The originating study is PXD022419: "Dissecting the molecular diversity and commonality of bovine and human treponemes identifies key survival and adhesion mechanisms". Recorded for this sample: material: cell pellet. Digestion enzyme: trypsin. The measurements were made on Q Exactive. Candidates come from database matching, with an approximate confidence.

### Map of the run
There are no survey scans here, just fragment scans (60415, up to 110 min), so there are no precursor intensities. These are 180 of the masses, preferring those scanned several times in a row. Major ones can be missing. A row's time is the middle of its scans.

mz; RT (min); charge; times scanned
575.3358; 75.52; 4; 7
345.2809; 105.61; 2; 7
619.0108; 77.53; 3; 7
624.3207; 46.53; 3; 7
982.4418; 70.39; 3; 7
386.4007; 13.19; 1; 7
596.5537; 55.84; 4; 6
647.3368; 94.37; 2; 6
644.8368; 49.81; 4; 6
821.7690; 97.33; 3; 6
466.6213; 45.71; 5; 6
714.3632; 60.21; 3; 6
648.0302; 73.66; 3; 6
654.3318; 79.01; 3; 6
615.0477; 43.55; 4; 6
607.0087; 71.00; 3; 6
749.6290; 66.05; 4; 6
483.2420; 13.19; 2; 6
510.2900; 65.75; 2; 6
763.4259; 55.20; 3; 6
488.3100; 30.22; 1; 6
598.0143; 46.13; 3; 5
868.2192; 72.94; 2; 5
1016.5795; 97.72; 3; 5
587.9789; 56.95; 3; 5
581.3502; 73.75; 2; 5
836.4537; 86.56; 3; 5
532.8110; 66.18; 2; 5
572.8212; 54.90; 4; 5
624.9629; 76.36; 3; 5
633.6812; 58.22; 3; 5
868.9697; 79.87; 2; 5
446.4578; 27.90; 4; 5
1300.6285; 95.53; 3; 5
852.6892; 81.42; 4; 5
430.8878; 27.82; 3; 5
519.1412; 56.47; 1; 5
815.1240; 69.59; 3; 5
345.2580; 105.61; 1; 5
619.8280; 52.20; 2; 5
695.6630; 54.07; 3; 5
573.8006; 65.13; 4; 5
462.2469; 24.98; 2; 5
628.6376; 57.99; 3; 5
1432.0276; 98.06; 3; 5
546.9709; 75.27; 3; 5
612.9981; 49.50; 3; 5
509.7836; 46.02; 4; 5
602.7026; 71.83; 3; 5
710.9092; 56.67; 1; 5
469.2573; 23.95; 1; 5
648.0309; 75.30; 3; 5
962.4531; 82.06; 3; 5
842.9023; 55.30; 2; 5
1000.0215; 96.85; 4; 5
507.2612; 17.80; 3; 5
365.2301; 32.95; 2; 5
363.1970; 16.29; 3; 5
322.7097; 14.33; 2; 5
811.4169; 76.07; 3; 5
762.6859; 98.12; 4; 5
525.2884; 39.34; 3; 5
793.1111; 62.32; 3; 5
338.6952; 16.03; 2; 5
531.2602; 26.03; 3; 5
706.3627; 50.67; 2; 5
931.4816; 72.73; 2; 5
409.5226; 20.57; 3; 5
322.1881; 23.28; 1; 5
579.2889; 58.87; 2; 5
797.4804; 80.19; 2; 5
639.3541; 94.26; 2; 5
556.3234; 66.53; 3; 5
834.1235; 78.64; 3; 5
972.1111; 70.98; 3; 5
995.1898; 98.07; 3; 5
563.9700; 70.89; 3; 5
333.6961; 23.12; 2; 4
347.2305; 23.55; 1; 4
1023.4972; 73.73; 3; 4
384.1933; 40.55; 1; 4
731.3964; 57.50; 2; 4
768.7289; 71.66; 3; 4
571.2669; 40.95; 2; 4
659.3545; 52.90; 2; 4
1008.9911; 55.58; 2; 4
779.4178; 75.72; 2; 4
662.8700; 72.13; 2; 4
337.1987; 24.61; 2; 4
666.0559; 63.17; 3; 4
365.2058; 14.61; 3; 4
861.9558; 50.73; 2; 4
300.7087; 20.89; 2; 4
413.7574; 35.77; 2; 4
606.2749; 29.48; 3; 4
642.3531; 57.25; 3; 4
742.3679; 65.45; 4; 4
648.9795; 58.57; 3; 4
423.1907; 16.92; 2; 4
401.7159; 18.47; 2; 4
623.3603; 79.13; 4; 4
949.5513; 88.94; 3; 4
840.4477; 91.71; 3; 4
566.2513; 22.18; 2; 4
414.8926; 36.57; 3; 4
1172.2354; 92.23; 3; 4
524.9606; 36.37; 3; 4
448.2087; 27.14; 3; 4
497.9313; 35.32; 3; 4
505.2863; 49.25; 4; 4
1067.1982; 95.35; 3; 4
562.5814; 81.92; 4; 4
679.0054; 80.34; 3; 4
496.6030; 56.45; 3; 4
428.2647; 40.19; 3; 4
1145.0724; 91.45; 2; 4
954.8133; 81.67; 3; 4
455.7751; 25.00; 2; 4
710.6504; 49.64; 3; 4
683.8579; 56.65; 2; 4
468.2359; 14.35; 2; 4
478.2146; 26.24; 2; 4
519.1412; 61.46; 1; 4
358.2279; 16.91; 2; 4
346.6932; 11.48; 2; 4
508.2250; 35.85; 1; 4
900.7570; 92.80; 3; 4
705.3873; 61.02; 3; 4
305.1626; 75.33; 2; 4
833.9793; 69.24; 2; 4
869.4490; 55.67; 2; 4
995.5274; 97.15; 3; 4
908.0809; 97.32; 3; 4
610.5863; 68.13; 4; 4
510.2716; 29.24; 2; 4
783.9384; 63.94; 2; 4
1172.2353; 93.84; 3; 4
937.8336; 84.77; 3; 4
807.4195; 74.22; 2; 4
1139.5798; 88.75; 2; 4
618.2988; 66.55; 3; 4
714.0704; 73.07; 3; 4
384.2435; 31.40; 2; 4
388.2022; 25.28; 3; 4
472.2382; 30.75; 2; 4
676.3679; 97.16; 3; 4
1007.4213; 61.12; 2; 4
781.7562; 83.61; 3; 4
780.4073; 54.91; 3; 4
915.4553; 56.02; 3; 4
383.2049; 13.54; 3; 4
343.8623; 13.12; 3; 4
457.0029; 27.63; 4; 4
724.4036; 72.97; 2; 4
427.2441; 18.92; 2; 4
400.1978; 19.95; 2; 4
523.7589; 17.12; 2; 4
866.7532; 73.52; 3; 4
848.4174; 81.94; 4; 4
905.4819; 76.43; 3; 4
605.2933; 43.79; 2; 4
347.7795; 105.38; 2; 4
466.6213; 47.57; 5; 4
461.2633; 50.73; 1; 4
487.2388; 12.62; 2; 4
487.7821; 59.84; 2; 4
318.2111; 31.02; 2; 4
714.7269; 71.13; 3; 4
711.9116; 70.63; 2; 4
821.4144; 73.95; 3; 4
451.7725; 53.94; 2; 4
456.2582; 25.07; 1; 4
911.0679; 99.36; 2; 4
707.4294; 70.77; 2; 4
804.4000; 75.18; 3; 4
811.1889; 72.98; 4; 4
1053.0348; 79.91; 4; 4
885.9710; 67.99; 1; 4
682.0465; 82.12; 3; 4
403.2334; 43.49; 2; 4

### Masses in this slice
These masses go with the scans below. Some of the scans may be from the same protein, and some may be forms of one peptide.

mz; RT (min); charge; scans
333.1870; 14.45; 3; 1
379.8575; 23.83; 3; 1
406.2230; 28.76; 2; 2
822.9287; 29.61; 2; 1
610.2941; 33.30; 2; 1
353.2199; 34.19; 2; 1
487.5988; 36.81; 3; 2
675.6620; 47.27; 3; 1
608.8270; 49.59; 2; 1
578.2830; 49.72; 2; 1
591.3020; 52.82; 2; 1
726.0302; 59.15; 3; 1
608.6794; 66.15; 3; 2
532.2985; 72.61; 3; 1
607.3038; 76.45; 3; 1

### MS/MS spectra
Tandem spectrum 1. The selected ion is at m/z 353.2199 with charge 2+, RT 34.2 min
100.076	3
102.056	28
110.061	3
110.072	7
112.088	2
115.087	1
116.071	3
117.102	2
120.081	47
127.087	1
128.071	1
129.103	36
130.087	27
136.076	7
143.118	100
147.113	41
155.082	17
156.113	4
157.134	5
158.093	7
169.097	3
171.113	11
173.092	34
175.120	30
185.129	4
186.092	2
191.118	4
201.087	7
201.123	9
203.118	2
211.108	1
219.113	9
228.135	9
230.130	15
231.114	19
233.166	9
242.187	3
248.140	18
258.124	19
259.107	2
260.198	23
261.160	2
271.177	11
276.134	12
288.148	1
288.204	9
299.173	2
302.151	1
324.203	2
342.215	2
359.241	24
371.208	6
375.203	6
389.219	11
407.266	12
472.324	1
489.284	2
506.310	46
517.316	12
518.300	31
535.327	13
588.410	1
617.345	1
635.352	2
Peptide: VAAGFIK (prob. 0.90)
Protein: UDP-N-acetylglucosamine--N-acetylmuramyl-(pentapeptide) pyrophosphoryl-undecaprenol N-acetylglucosamine transferase (murG, A0A0B7GZQ4, Treponema phagedenis)
What each peak is: 120.081 immonium F | 129.103 y1-18 | 130.087 y1-17 | 143.118 a2 | 147.113 y1 | 171.113 b2 | 242.187 y2-18 | 260.198 y2 | 271.177 a4 | 276.134 internal AGF | 299.173 b4 | 389.219 internal AGFI | 407.266 y3 | 518.300 y5-17 | 535.327 y5

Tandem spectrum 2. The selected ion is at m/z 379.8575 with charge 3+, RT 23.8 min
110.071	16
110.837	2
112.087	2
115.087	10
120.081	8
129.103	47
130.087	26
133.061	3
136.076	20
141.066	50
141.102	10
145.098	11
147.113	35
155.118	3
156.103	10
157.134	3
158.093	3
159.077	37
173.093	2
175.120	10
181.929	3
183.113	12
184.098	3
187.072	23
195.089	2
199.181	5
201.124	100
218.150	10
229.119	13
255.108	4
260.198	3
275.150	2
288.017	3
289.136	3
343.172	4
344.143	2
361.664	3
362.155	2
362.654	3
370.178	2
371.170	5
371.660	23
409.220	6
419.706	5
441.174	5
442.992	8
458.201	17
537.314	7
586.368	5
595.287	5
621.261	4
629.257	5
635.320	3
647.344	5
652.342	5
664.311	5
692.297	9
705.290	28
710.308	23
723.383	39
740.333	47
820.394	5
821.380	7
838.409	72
Peptide: ADIDADRYAK (prob. 0.98)
Protein: Flagellar protein FlbB (FUT82_14760, A0A0B7GTV2, Treponema phagedenis)
What each peak is: 112.087 immonium R-17 | 129.103 y1-18 | 130.087 y1-17 | 136.076 immonium Y | 147.113 y1 | 159.077 a2 | 187.072 b2 | 201.124 y2-17 | 218.150 y2 | 229.119 internal DI | 343.172 internal ADR | 344.143 internal DID | 370.178 b7-18^2 | 419.706 y7^2 | 458.201 internal DADR | 537.314 y4 | 635.320 y5-17 | 652.342 y5 | 723.383 y6 | 820.394 y7-18 | 821.380 y7-17 | 838.409 y7

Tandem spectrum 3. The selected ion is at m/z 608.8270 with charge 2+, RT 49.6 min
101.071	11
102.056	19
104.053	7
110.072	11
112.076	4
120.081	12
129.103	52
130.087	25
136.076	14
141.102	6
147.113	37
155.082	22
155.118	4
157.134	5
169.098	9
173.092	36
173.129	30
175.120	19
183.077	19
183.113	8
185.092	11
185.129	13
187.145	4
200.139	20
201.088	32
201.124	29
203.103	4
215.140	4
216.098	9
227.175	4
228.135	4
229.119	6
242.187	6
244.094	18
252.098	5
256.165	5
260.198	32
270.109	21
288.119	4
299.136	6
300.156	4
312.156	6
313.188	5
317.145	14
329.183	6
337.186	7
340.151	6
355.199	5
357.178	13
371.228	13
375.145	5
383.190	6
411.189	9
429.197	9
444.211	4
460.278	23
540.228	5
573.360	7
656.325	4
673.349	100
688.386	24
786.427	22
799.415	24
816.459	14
Peptide: EASLQDIAEIK (prob. 0.99)
Protein: Peptidase, U32 family (TPHV1_40147, A0A0B7GVE1, Treponema phagedenis)
What each peak is: 101.071 immonium Q | 102.056 a1 | 129.103 y1-18 | 130.087 y1-17 | 147.113 y1 | 173.092 a2 | 183.077 b2-18 | 201.088 b2 | 242.187 y2-18 | 260.198 y2 | 270.109 b3-18 | 288.119 b3 | 300.156 internal DIA | 329.183 internal SLQ | 357.178 internal LQD | 371.228 y3-18 | 383.190 b4-18 | 429.197 internal DIAE | 444.211 internal SLQD | 460.278 y4 | 573.360 y5 | 688.386 y6 | 799.415 y7-17 | 816.459 y7

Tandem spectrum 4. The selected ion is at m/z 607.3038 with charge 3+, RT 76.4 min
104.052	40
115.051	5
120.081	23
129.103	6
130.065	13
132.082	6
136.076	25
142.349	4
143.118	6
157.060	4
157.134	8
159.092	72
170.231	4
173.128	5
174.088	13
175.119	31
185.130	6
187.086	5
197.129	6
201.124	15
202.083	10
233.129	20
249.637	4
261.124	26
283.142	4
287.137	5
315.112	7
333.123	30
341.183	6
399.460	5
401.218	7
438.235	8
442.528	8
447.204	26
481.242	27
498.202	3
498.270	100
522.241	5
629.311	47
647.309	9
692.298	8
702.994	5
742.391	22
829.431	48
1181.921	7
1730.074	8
Peptide: NSMVPYWLSLMPPER (prob. 0.99)
Protein: Flagellar protein FlbB (FUT82_14760, A0A0B7GTV2, Treponema phagedenis)
What each peak is: 104.052 immonium M | 136.076 immonium Y | 159.092 immonium W | 173.128 internal LS-28 | 174.088 a2 | 175.119 y1 | 197.129 internal VP | 201.124 internal LS | 202.083 b2 | 233.129 internal PY-28 | 249.637 y4^2 | 261.124 internal PY | 287.137 y2-17 | 315.112 b3-18 | 333.123 b3 | 401.218 y3 | 447.204 internal PYW | 481.242 y4-17 | 498.270 y4 | 629.311 y5 | 692.298 b6 | 742.391 y6 | 829.431 y7

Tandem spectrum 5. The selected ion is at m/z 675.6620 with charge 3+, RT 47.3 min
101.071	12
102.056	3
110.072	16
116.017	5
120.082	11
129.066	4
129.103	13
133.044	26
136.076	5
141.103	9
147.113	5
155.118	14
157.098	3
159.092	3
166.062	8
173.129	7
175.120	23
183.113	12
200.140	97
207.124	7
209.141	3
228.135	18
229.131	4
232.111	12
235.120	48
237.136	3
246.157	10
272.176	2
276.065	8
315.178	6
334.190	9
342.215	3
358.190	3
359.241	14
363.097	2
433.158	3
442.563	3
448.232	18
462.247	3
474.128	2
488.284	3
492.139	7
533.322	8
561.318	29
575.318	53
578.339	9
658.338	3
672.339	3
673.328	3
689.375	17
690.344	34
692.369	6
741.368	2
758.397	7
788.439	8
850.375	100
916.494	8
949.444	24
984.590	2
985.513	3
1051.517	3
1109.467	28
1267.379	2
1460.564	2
Peptide: NIPHVNLQC(cam)VC(cam)DSEIAR (prob. 0.99)
Protein: Nucleoside hydrolase (FUT82_09765, A0A0B7GSZ1, Treponema phagedenis)
What each peak is: 101.071 immonium Q | 102.056 immonium E | 110.072 immonium H | 133.044 immonium C(cam) | 175.120 y1 | 200.140 a2 | 207.124 internal PH-28 | 209.141 internal HV-28 | 228.135 b2 | 229.131 y2-17 | 235.120 internal PH | 237.136 internal HV | 246.157 y2 | 276.065 internal C(cam)D | 334.190 internal PHV | 342.215 y3-17 | 359.241 y3 | 363.097 internal C(cam)DS | 448.232 internal PHVN | 462.247 b4 | 488.284 y4 | 492.139 internal C(cam)DSE | 533.322 a5 | 561.318 b5 | 575.318 y5 | 658.338 b6-17 | 672.339 y6-18 | 689.375 internal PHVNLQ | 690.344 y6 | 788.439 b7 | 850.375 y7 | 949.444 y8 | 1109.467 y9

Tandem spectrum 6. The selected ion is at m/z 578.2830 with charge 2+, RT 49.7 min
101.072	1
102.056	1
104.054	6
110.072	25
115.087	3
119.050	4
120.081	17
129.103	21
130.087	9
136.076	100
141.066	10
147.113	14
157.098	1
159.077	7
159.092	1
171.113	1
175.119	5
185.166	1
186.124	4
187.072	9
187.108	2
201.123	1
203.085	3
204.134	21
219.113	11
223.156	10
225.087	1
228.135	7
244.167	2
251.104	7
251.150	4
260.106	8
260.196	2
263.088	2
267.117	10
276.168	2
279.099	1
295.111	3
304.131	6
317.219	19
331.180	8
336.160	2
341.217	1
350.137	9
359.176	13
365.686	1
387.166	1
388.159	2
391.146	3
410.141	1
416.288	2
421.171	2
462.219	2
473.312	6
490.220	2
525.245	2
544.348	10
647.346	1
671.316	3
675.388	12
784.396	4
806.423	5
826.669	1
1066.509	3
Peptide: ADYMMAGVIGK (prob. 0.99)
Protein: Peptidase, U32 family (TPHV1_40147, A0A0B7GVE1, Treponema phagedenis)
What each peak is: 104.054 immonium M | 129.103 y1-18 | 130.087 y1-17 | 136.076 immonium Y | 147.113 y1 | 157.098 internal GV | 159.077 a2 | 171.113 internal IG | 186.124 y2-18 | 187.072 b2 | 187.108 y2-17 | 203.085 internal MA | 204.134 y2 | 228.135 internal AGV | 251.104 internal DY-28 | 260.106 internal MAG | 263.088 internal MM | 267.117 internal YM-28 | 279.099 internal DY | 295.111 internal YM | 317.219 y3 | 341.217 internal AGVI | 350.137 b3 | 359.176 internal MAGV | 391.146 internal MMAG | 410.141 internal DYM | 416.288 y4 | 473.312 y5 | 544.348 y6 | 675.388 y7 | 806.423 y8 | 1066.509 y10-18

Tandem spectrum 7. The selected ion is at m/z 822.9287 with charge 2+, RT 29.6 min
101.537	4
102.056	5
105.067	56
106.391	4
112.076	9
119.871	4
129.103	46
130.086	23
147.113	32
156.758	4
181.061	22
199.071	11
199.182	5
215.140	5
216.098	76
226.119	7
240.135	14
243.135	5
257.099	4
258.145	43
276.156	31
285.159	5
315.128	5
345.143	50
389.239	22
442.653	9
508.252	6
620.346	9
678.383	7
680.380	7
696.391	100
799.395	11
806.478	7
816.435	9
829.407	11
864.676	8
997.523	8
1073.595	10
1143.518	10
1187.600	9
Peptide: SQELDKQNAEIIEK (prob. 0.99)
Protein: Flagellar protein FlbB (FUT82_14760, A0A0B7GTV2, Treponema phagedenis)
What each peak is: 102.056 immonium E | 129.103 y1-18 | 130.086 y1-17 | 147.113 y1 | 199.071 b2-17 | 215.140 internal EL-28 | 216.098 b2 | 243.135 internal EL | 258.145 y2-18 | 276.156 y2 | 315.128 internal NAE | 345.143 b3 | 389.239 y3 | 829.407 b7 | 1143.518 b10

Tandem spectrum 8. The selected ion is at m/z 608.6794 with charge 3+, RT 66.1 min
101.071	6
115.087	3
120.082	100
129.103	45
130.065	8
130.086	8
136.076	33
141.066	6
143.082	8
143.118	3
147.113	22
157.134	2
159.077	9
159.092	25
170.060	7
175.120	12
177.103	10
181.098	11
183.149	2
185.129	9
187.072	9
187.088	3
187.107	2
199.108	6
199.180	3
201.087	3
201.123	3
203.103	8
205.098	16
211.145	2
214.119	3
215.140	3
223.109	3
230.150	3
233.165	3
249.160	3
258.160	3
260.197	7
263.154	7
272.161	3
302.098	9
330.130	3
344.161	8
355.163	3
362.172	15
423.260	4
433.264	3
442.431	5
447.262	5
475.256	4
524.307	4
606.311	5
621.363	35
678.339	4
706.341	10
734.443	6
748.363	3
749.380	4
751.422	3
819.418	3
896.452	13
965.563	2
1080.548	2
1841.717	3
Peptide: TKEAEFISAILPTYIK (prob. 0.99)
Protein: Nucleoside hydrolase (FUT82_09765, A0A0B7GSZ1, Treponema phagedenis)
What each peak is: 120.082 immonium F | 129.103 y1-18 | 130.086 y1-17 | 136.076 immonium Y | 141.066 internal SA-18 | 147.113 y1 | 157.134 internal AI-28 | 159.077 internal SA | 181.098 internal PT-18 | 183.149 internal LP-28 | 185.129 internal AI | 199.108 internal PT | 201.087 internal EA | 201.123 internal IS | 211.145 internal LP | 230.150 b2 | 260.197 y2 | 272.161 internal ISA | 330.130 internal EAE | 344.161 internal PTY-18 | 362.172 internal PTY | 423.260 y3 | 475.256 internal LPTY | 524.307 y4 | 621.363 y5 | 706.341 b6 | 734.443 y6 | 819.418 b7

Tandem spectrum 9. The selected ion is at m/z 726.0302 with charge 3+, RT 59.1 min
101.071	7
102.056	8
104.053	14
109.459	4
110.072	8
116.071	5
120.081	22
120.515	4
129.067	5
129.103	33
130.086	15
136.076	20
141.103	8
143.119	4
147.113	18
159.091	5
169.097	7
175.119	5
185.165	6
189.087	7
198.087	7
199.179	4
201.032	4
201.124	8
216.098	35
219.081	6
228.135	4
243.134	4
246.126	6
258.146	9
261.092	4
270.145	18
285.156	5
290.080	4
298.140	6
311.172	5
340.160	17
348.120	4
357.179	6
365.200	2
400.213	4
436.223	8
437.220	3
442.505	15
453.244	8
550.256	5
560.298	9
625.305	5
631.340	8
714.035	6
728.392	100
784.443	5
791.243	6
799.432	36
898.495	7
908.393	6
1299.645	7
Peptide: STVEC(cam)LQSMELVAPAGNLEK (prob. 0.90)
Protein: Peptidase, U32 family (TPHV1_40147, A0A0B7GVE1, Treponema phagedenis)
What each peak is: 101.071 immonium Q | 102.056 immonium E | 104.053 immonium M | 129.067 internal AG | 129.103 y1-18 | 130.086 y1-17 | 141.103 internal AP-28 | 147.113 y1 | 169.097 internal AP | 189.087 b2 | 198.087 internal QS-18 | 201.124 internal TV | 216.098 internal QS | 219.081 internal SM | 228.135 internal NL | 243.134 internal EL | 258.146 y2-18 | 261.092 internal ME | 270.145 b3-18 | 285.156 internal GNL | 290.080 internal EC(cam) | 340.160 internal PAGN | 348.120 internal SME | 400.213 y8^2 | 453.244 internal PAGNL | 560.298 y5 | 631.340 y6 | 728.392 y7 | 799.432 y8 | 898.495 y9

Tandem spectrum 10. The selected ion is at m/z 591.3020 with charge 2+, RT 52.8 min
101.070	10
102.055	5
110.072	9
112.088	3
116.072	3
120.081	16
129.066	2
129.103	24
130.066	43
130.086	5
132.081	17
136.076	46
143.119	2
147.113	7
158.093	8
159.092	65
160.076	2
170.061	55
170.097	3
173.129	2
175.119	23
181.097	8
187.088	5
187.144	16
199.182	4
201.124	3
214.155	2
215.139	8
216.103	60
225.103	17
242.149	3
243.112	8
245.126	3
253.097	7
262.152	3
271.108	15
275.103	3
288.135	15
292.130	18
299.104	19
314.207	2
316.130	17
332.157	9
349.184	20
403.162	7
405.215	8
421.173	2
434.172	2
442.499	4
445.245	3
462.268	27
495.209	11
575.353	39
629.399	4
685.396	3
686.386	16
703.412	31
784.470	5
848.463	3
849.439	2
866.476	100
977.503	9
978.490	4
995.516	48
Peptide: WEYQLLSSR (prob. 0.99)
Protein: Peptidase, U32 family (TPHV1_40147, A0A0B7GVE1, Treponema phagedenis)
What each peak is: 101.070 immonium Q | 102.055 immonium E | 112.088 immonium R-17 | 136.076 immonium Y | 158.093 y1-17 | 159.092 immonium W | 173.129 internal LS-28 | 175.119 y1 | 201.124 internal LS | 214.155 internal QL-28 | 242.149 internal QL | 245.126 y2-17 | 262.152 y2 | 288.135 a2 | 292.130 internal YQ | 314.207 internal LLS | 316.130 b2 | 332.157 y3-17 | 349.184 y3 | 403.162 internal EYQ-18 | 405.215 internal YQL | 421.173 internal EYQ | 445.245 y4-17 | 462.268 y4 | 575.353 y5 | 685.396 y6-18 | 686.386 y6-17 | 703.412 y6 | 848.463 y7-18 | 866.476 y7 | 977.503 y8-18 | 978.490 y8-17 | 995.516 y8

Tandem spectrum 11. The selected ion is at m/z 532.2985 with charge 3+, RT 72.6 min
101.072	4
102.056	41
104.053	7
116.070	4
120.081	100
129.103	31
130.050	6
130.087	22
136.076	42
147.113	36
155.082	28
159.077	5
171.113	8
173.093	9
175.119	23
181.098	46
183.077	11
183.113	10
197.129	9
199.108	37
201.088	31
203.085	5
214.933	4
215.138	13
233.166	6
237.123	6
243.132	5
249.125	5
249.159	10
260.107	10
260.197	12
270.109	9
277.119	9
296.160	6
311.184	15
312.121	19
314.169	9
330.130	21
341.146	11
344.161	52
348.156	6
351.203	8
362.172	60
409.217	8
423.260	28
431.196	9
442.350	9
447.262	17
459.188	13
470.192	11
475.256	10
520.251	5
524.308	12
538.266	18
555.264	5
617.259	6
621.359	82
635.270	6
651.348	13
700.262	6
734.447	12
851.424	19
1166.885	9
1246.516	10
Against scan 8, this peptide measures about 229.14 Da lighter. Shared peaks include that scan's y1, y2, y3, y4, y5 and y6.
Peptide: EAEFISAILPTYIK (prob. 0.99)
Protein: Nucleoside hydrolase (FUT82_09765, A0A0B7GSZ1, Treponema phagedenis)
What each peak is: 102.056 a1 | 120.081 immonium F | 129.103 y1-18 | 130.087 y1-17 | 136.076 immonium Y | 147.113 y1 | 159.077 internal SA | 171.113 internal PT-28 | 173.093 a2 | 181.098 internal PT-18 | 183.077 b2-18 | 199.108 internal PT | 201.088 b2 | 249.125 internal EF-28 | 260.197 y2 | 277.119 internal EF | 311.184 y5^2 | 312.121 b3-18 | 330.130 b3 | 344.161 internal PTY-18 | 348.156 internal AEF | 362.172 internal PTY | 423.260 y3 | 459.188 b4-18 | 475.256 internal LPTY | 524.308 y4 | 621.359 y5 | 734.447 y6

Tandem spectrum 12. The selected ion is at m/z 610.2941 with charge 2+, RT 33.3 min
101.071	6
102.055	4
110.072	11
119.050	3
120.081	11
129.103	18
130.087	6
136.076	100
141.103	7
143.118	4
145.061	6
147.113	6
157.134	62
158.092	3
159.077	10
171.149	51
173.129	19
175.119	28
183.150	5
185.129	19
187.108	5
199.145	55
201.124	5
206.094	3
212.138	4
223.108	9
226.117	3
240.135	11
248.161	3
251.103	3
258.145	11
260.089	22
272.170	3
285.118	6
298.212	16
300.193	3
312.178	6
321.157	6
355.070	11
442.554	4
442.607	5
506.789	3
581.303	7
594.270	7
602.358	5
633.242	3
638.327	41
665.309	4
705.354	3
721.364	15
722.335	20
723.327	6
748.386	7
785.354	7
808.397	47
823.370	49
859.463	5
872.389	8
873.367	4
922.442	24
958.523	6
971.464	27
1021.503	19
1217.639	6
Peptide: AIYSM(ox)GGSVYR (prob. 0.99)
Protein: Nucleoside hydrolase (FUT82_09765, A0A0B7GSZ1, Treponema phagedenis)
What each peak is: 136.076 immonium Y | 157.134 a2 | 158.092 y1-17 | 175.119 y1 | 185.129 b2 | 321.157 y2-17 | 581.303 y5 | 638.327 y6 | 721.364 y7-64 | 785.354 y7 | 808.397 y8-64 | 872.389 y8 | 971.464 y9-64

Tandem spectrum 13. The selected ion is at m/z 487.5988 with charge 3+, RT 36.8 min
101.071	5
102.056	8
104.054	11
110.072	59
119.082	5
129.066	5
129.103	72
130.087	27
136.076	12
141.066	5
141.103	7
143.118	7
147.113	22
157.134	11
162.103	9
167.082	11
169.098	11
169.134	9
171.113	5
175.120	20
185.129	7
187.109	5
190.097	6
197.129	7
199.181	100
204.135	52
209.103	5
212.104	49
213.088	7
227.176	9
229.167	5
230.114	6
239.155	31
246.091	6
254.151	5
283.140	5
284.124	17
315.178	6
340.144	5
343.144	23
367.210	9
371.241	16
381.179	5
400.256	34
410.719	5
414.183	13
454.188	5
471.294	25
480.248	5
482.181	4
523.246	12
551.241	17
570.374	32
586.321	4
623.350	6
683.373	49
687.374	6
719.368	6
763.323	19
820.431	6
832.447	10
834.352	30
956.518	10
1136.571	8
Peptide: LIPNMAHPDAPVGK isolated at M+1 (prob. 0.90)
Protein: Serine--tRNA ligase (serS, A0A0B7GRK3, Treponema phagedenis)
What each peak is: 104.054 immonium M | 110.072 immonium H | 129.103 y1-18 | 130.087 y1-17 | 141.103 internal AP-28 | 147.113 y1 | 169.098 internal AP | 169.134 internal PV-28 | 187.109 y2-17 | 197.129 internal PV | 199.181 a2 | 204.135 y2 | 209.103 internal AH | 212.104 internal PN | 213.088 internal PD | 227.176 b2 | 246.091 internal NM | 254.151 internal PVG | 284.124 internal PDA | 340.144 internal MAH | 343.144 internal PNM | 381.179 internal PDAP | 400.256 y4 | 410.719 y8^2 | 414.183 internal PNMA | 454.188 internal NMAH | 471.294 y5 | 480.248 internal PDAPV | 551.241 internal PNMAH | 586.321 y6 | 683.373 y7 | 820.431 y8

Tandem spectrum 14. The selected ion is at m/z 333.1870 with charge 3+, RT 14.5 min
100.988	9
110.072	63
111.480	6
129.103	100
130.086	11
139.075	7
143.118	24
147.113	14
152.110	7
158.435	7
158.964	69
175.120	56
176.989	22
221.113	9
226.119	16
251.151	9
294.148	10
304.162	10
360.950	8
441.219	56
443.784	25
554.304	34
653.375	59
Peptide: TDKVLHER (prob. 0.99)
Protein: Peptidase, U32 family (TPHV1_40147, A0A0B7GVE1, Treponema phagedenis)
What each peak is: 110.072 immonium H | 175.120 y1 | 221.113 y3^2 | 251.151 internal LH | 304.162 y2 | 441.219 y3 | 554.304 y4 | 653.375 y5

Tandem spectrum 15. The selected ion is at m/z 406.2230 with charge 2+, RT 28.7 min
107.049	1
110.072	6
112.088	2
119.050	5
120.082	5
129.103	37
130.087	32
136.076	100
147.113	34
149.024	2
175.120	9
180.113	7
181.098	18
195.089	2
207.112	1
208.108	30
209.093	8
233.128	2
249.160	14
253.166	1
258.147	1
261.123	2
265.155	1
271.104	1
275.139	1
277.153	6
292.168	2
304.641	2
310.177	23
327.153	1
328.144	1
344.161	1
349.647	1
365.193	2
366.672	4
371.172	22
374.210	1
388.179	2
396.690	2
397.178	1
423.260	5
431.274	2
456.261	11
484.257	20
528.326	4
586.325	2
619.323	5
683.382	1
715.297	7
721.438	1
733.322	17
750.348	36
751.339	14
Peptide: no peptide assigned

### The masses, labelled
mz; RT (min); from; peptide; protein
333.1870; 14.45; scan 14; TDKVLHER; Peptidase, U32 family (A0A0B7GVE1)
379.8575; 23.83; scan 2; ADIDADRYAK; Flagellar protein FlbB (A0A0B7GTV2)
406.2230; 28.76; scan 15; no label; -
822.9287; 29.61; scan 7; SQELDKQNAEIIEK; Flagellar protein FlbB (A0A0B7GTV2)
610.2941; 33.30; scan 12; AIYSM(ox)GGSVYR; Nucleoside hydrolase (A0A0B7GSZ1)
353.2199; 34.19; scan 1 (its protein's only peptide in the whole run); VAAGFIK; murG (rests on one peptide)
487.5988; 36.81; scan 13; LIPNMAHPDAPVGK isolated at M+1; serS
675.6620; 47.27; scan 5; NIPHVNLQC(cam)VC(cam)DSEIAR; Nucleoside hydrolase (A0A0B7GSZ1)
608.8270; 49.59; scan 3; EASLQDIAEIK; Peptidase, U32 family (A0A0B7GVE1)
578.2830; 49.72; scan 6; ADYMMAGVIGK; Peptidase, U32 family (A0A0B7GVE1)
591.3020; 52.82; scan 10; WEYQLLSSR; Peptidase, U32 family (A0A0B7GVE1)
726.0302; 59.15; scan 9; STVEC(cam)LQSMELVAPAGNLEK; Peptidase, U32 family (A0A0B7GVE1)
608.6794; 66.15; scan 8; TKEAEFISAILPTYIK; Nucleoside hydrolase (A0A0B7GSZ1)
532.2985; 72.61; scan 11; EAEFISAILPTYIK; Nucleoside hydrolase (A0A0B7GSZ1)
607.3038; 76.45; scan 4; NSMVPYWLSLMPPER; Flagellar protein FlbB (A0A0B7GTV2)

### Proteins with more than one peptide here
- Scans 2, 4 and 7: 3 peptides of Flagellar protein FlbB (FUT82_14760, A0A0B7GTV2, Treponema phagedenis). These scans cover residues 61-70, 79-92 and 175-189 of its 205 residues.
- Scans 3, 6, 9, 10 and 14: 5 peptides of Peptidase, U32 family (TPHV1_40147, A0A0B7GVE1, Treponema phagedenis). These scans cover residues 2-21, 154-164, 210-218, 343-353 and 417-424 of its 432 residues.
- Scans 5, 8, 11 and 12: 4 peptides of Nucleoside hydrolase (FUT82_09765, A0A0B7GSZ1, Treponema phagedenis). These scans cover residues 152-162, 219-234 and 264-280 of its 342 residues.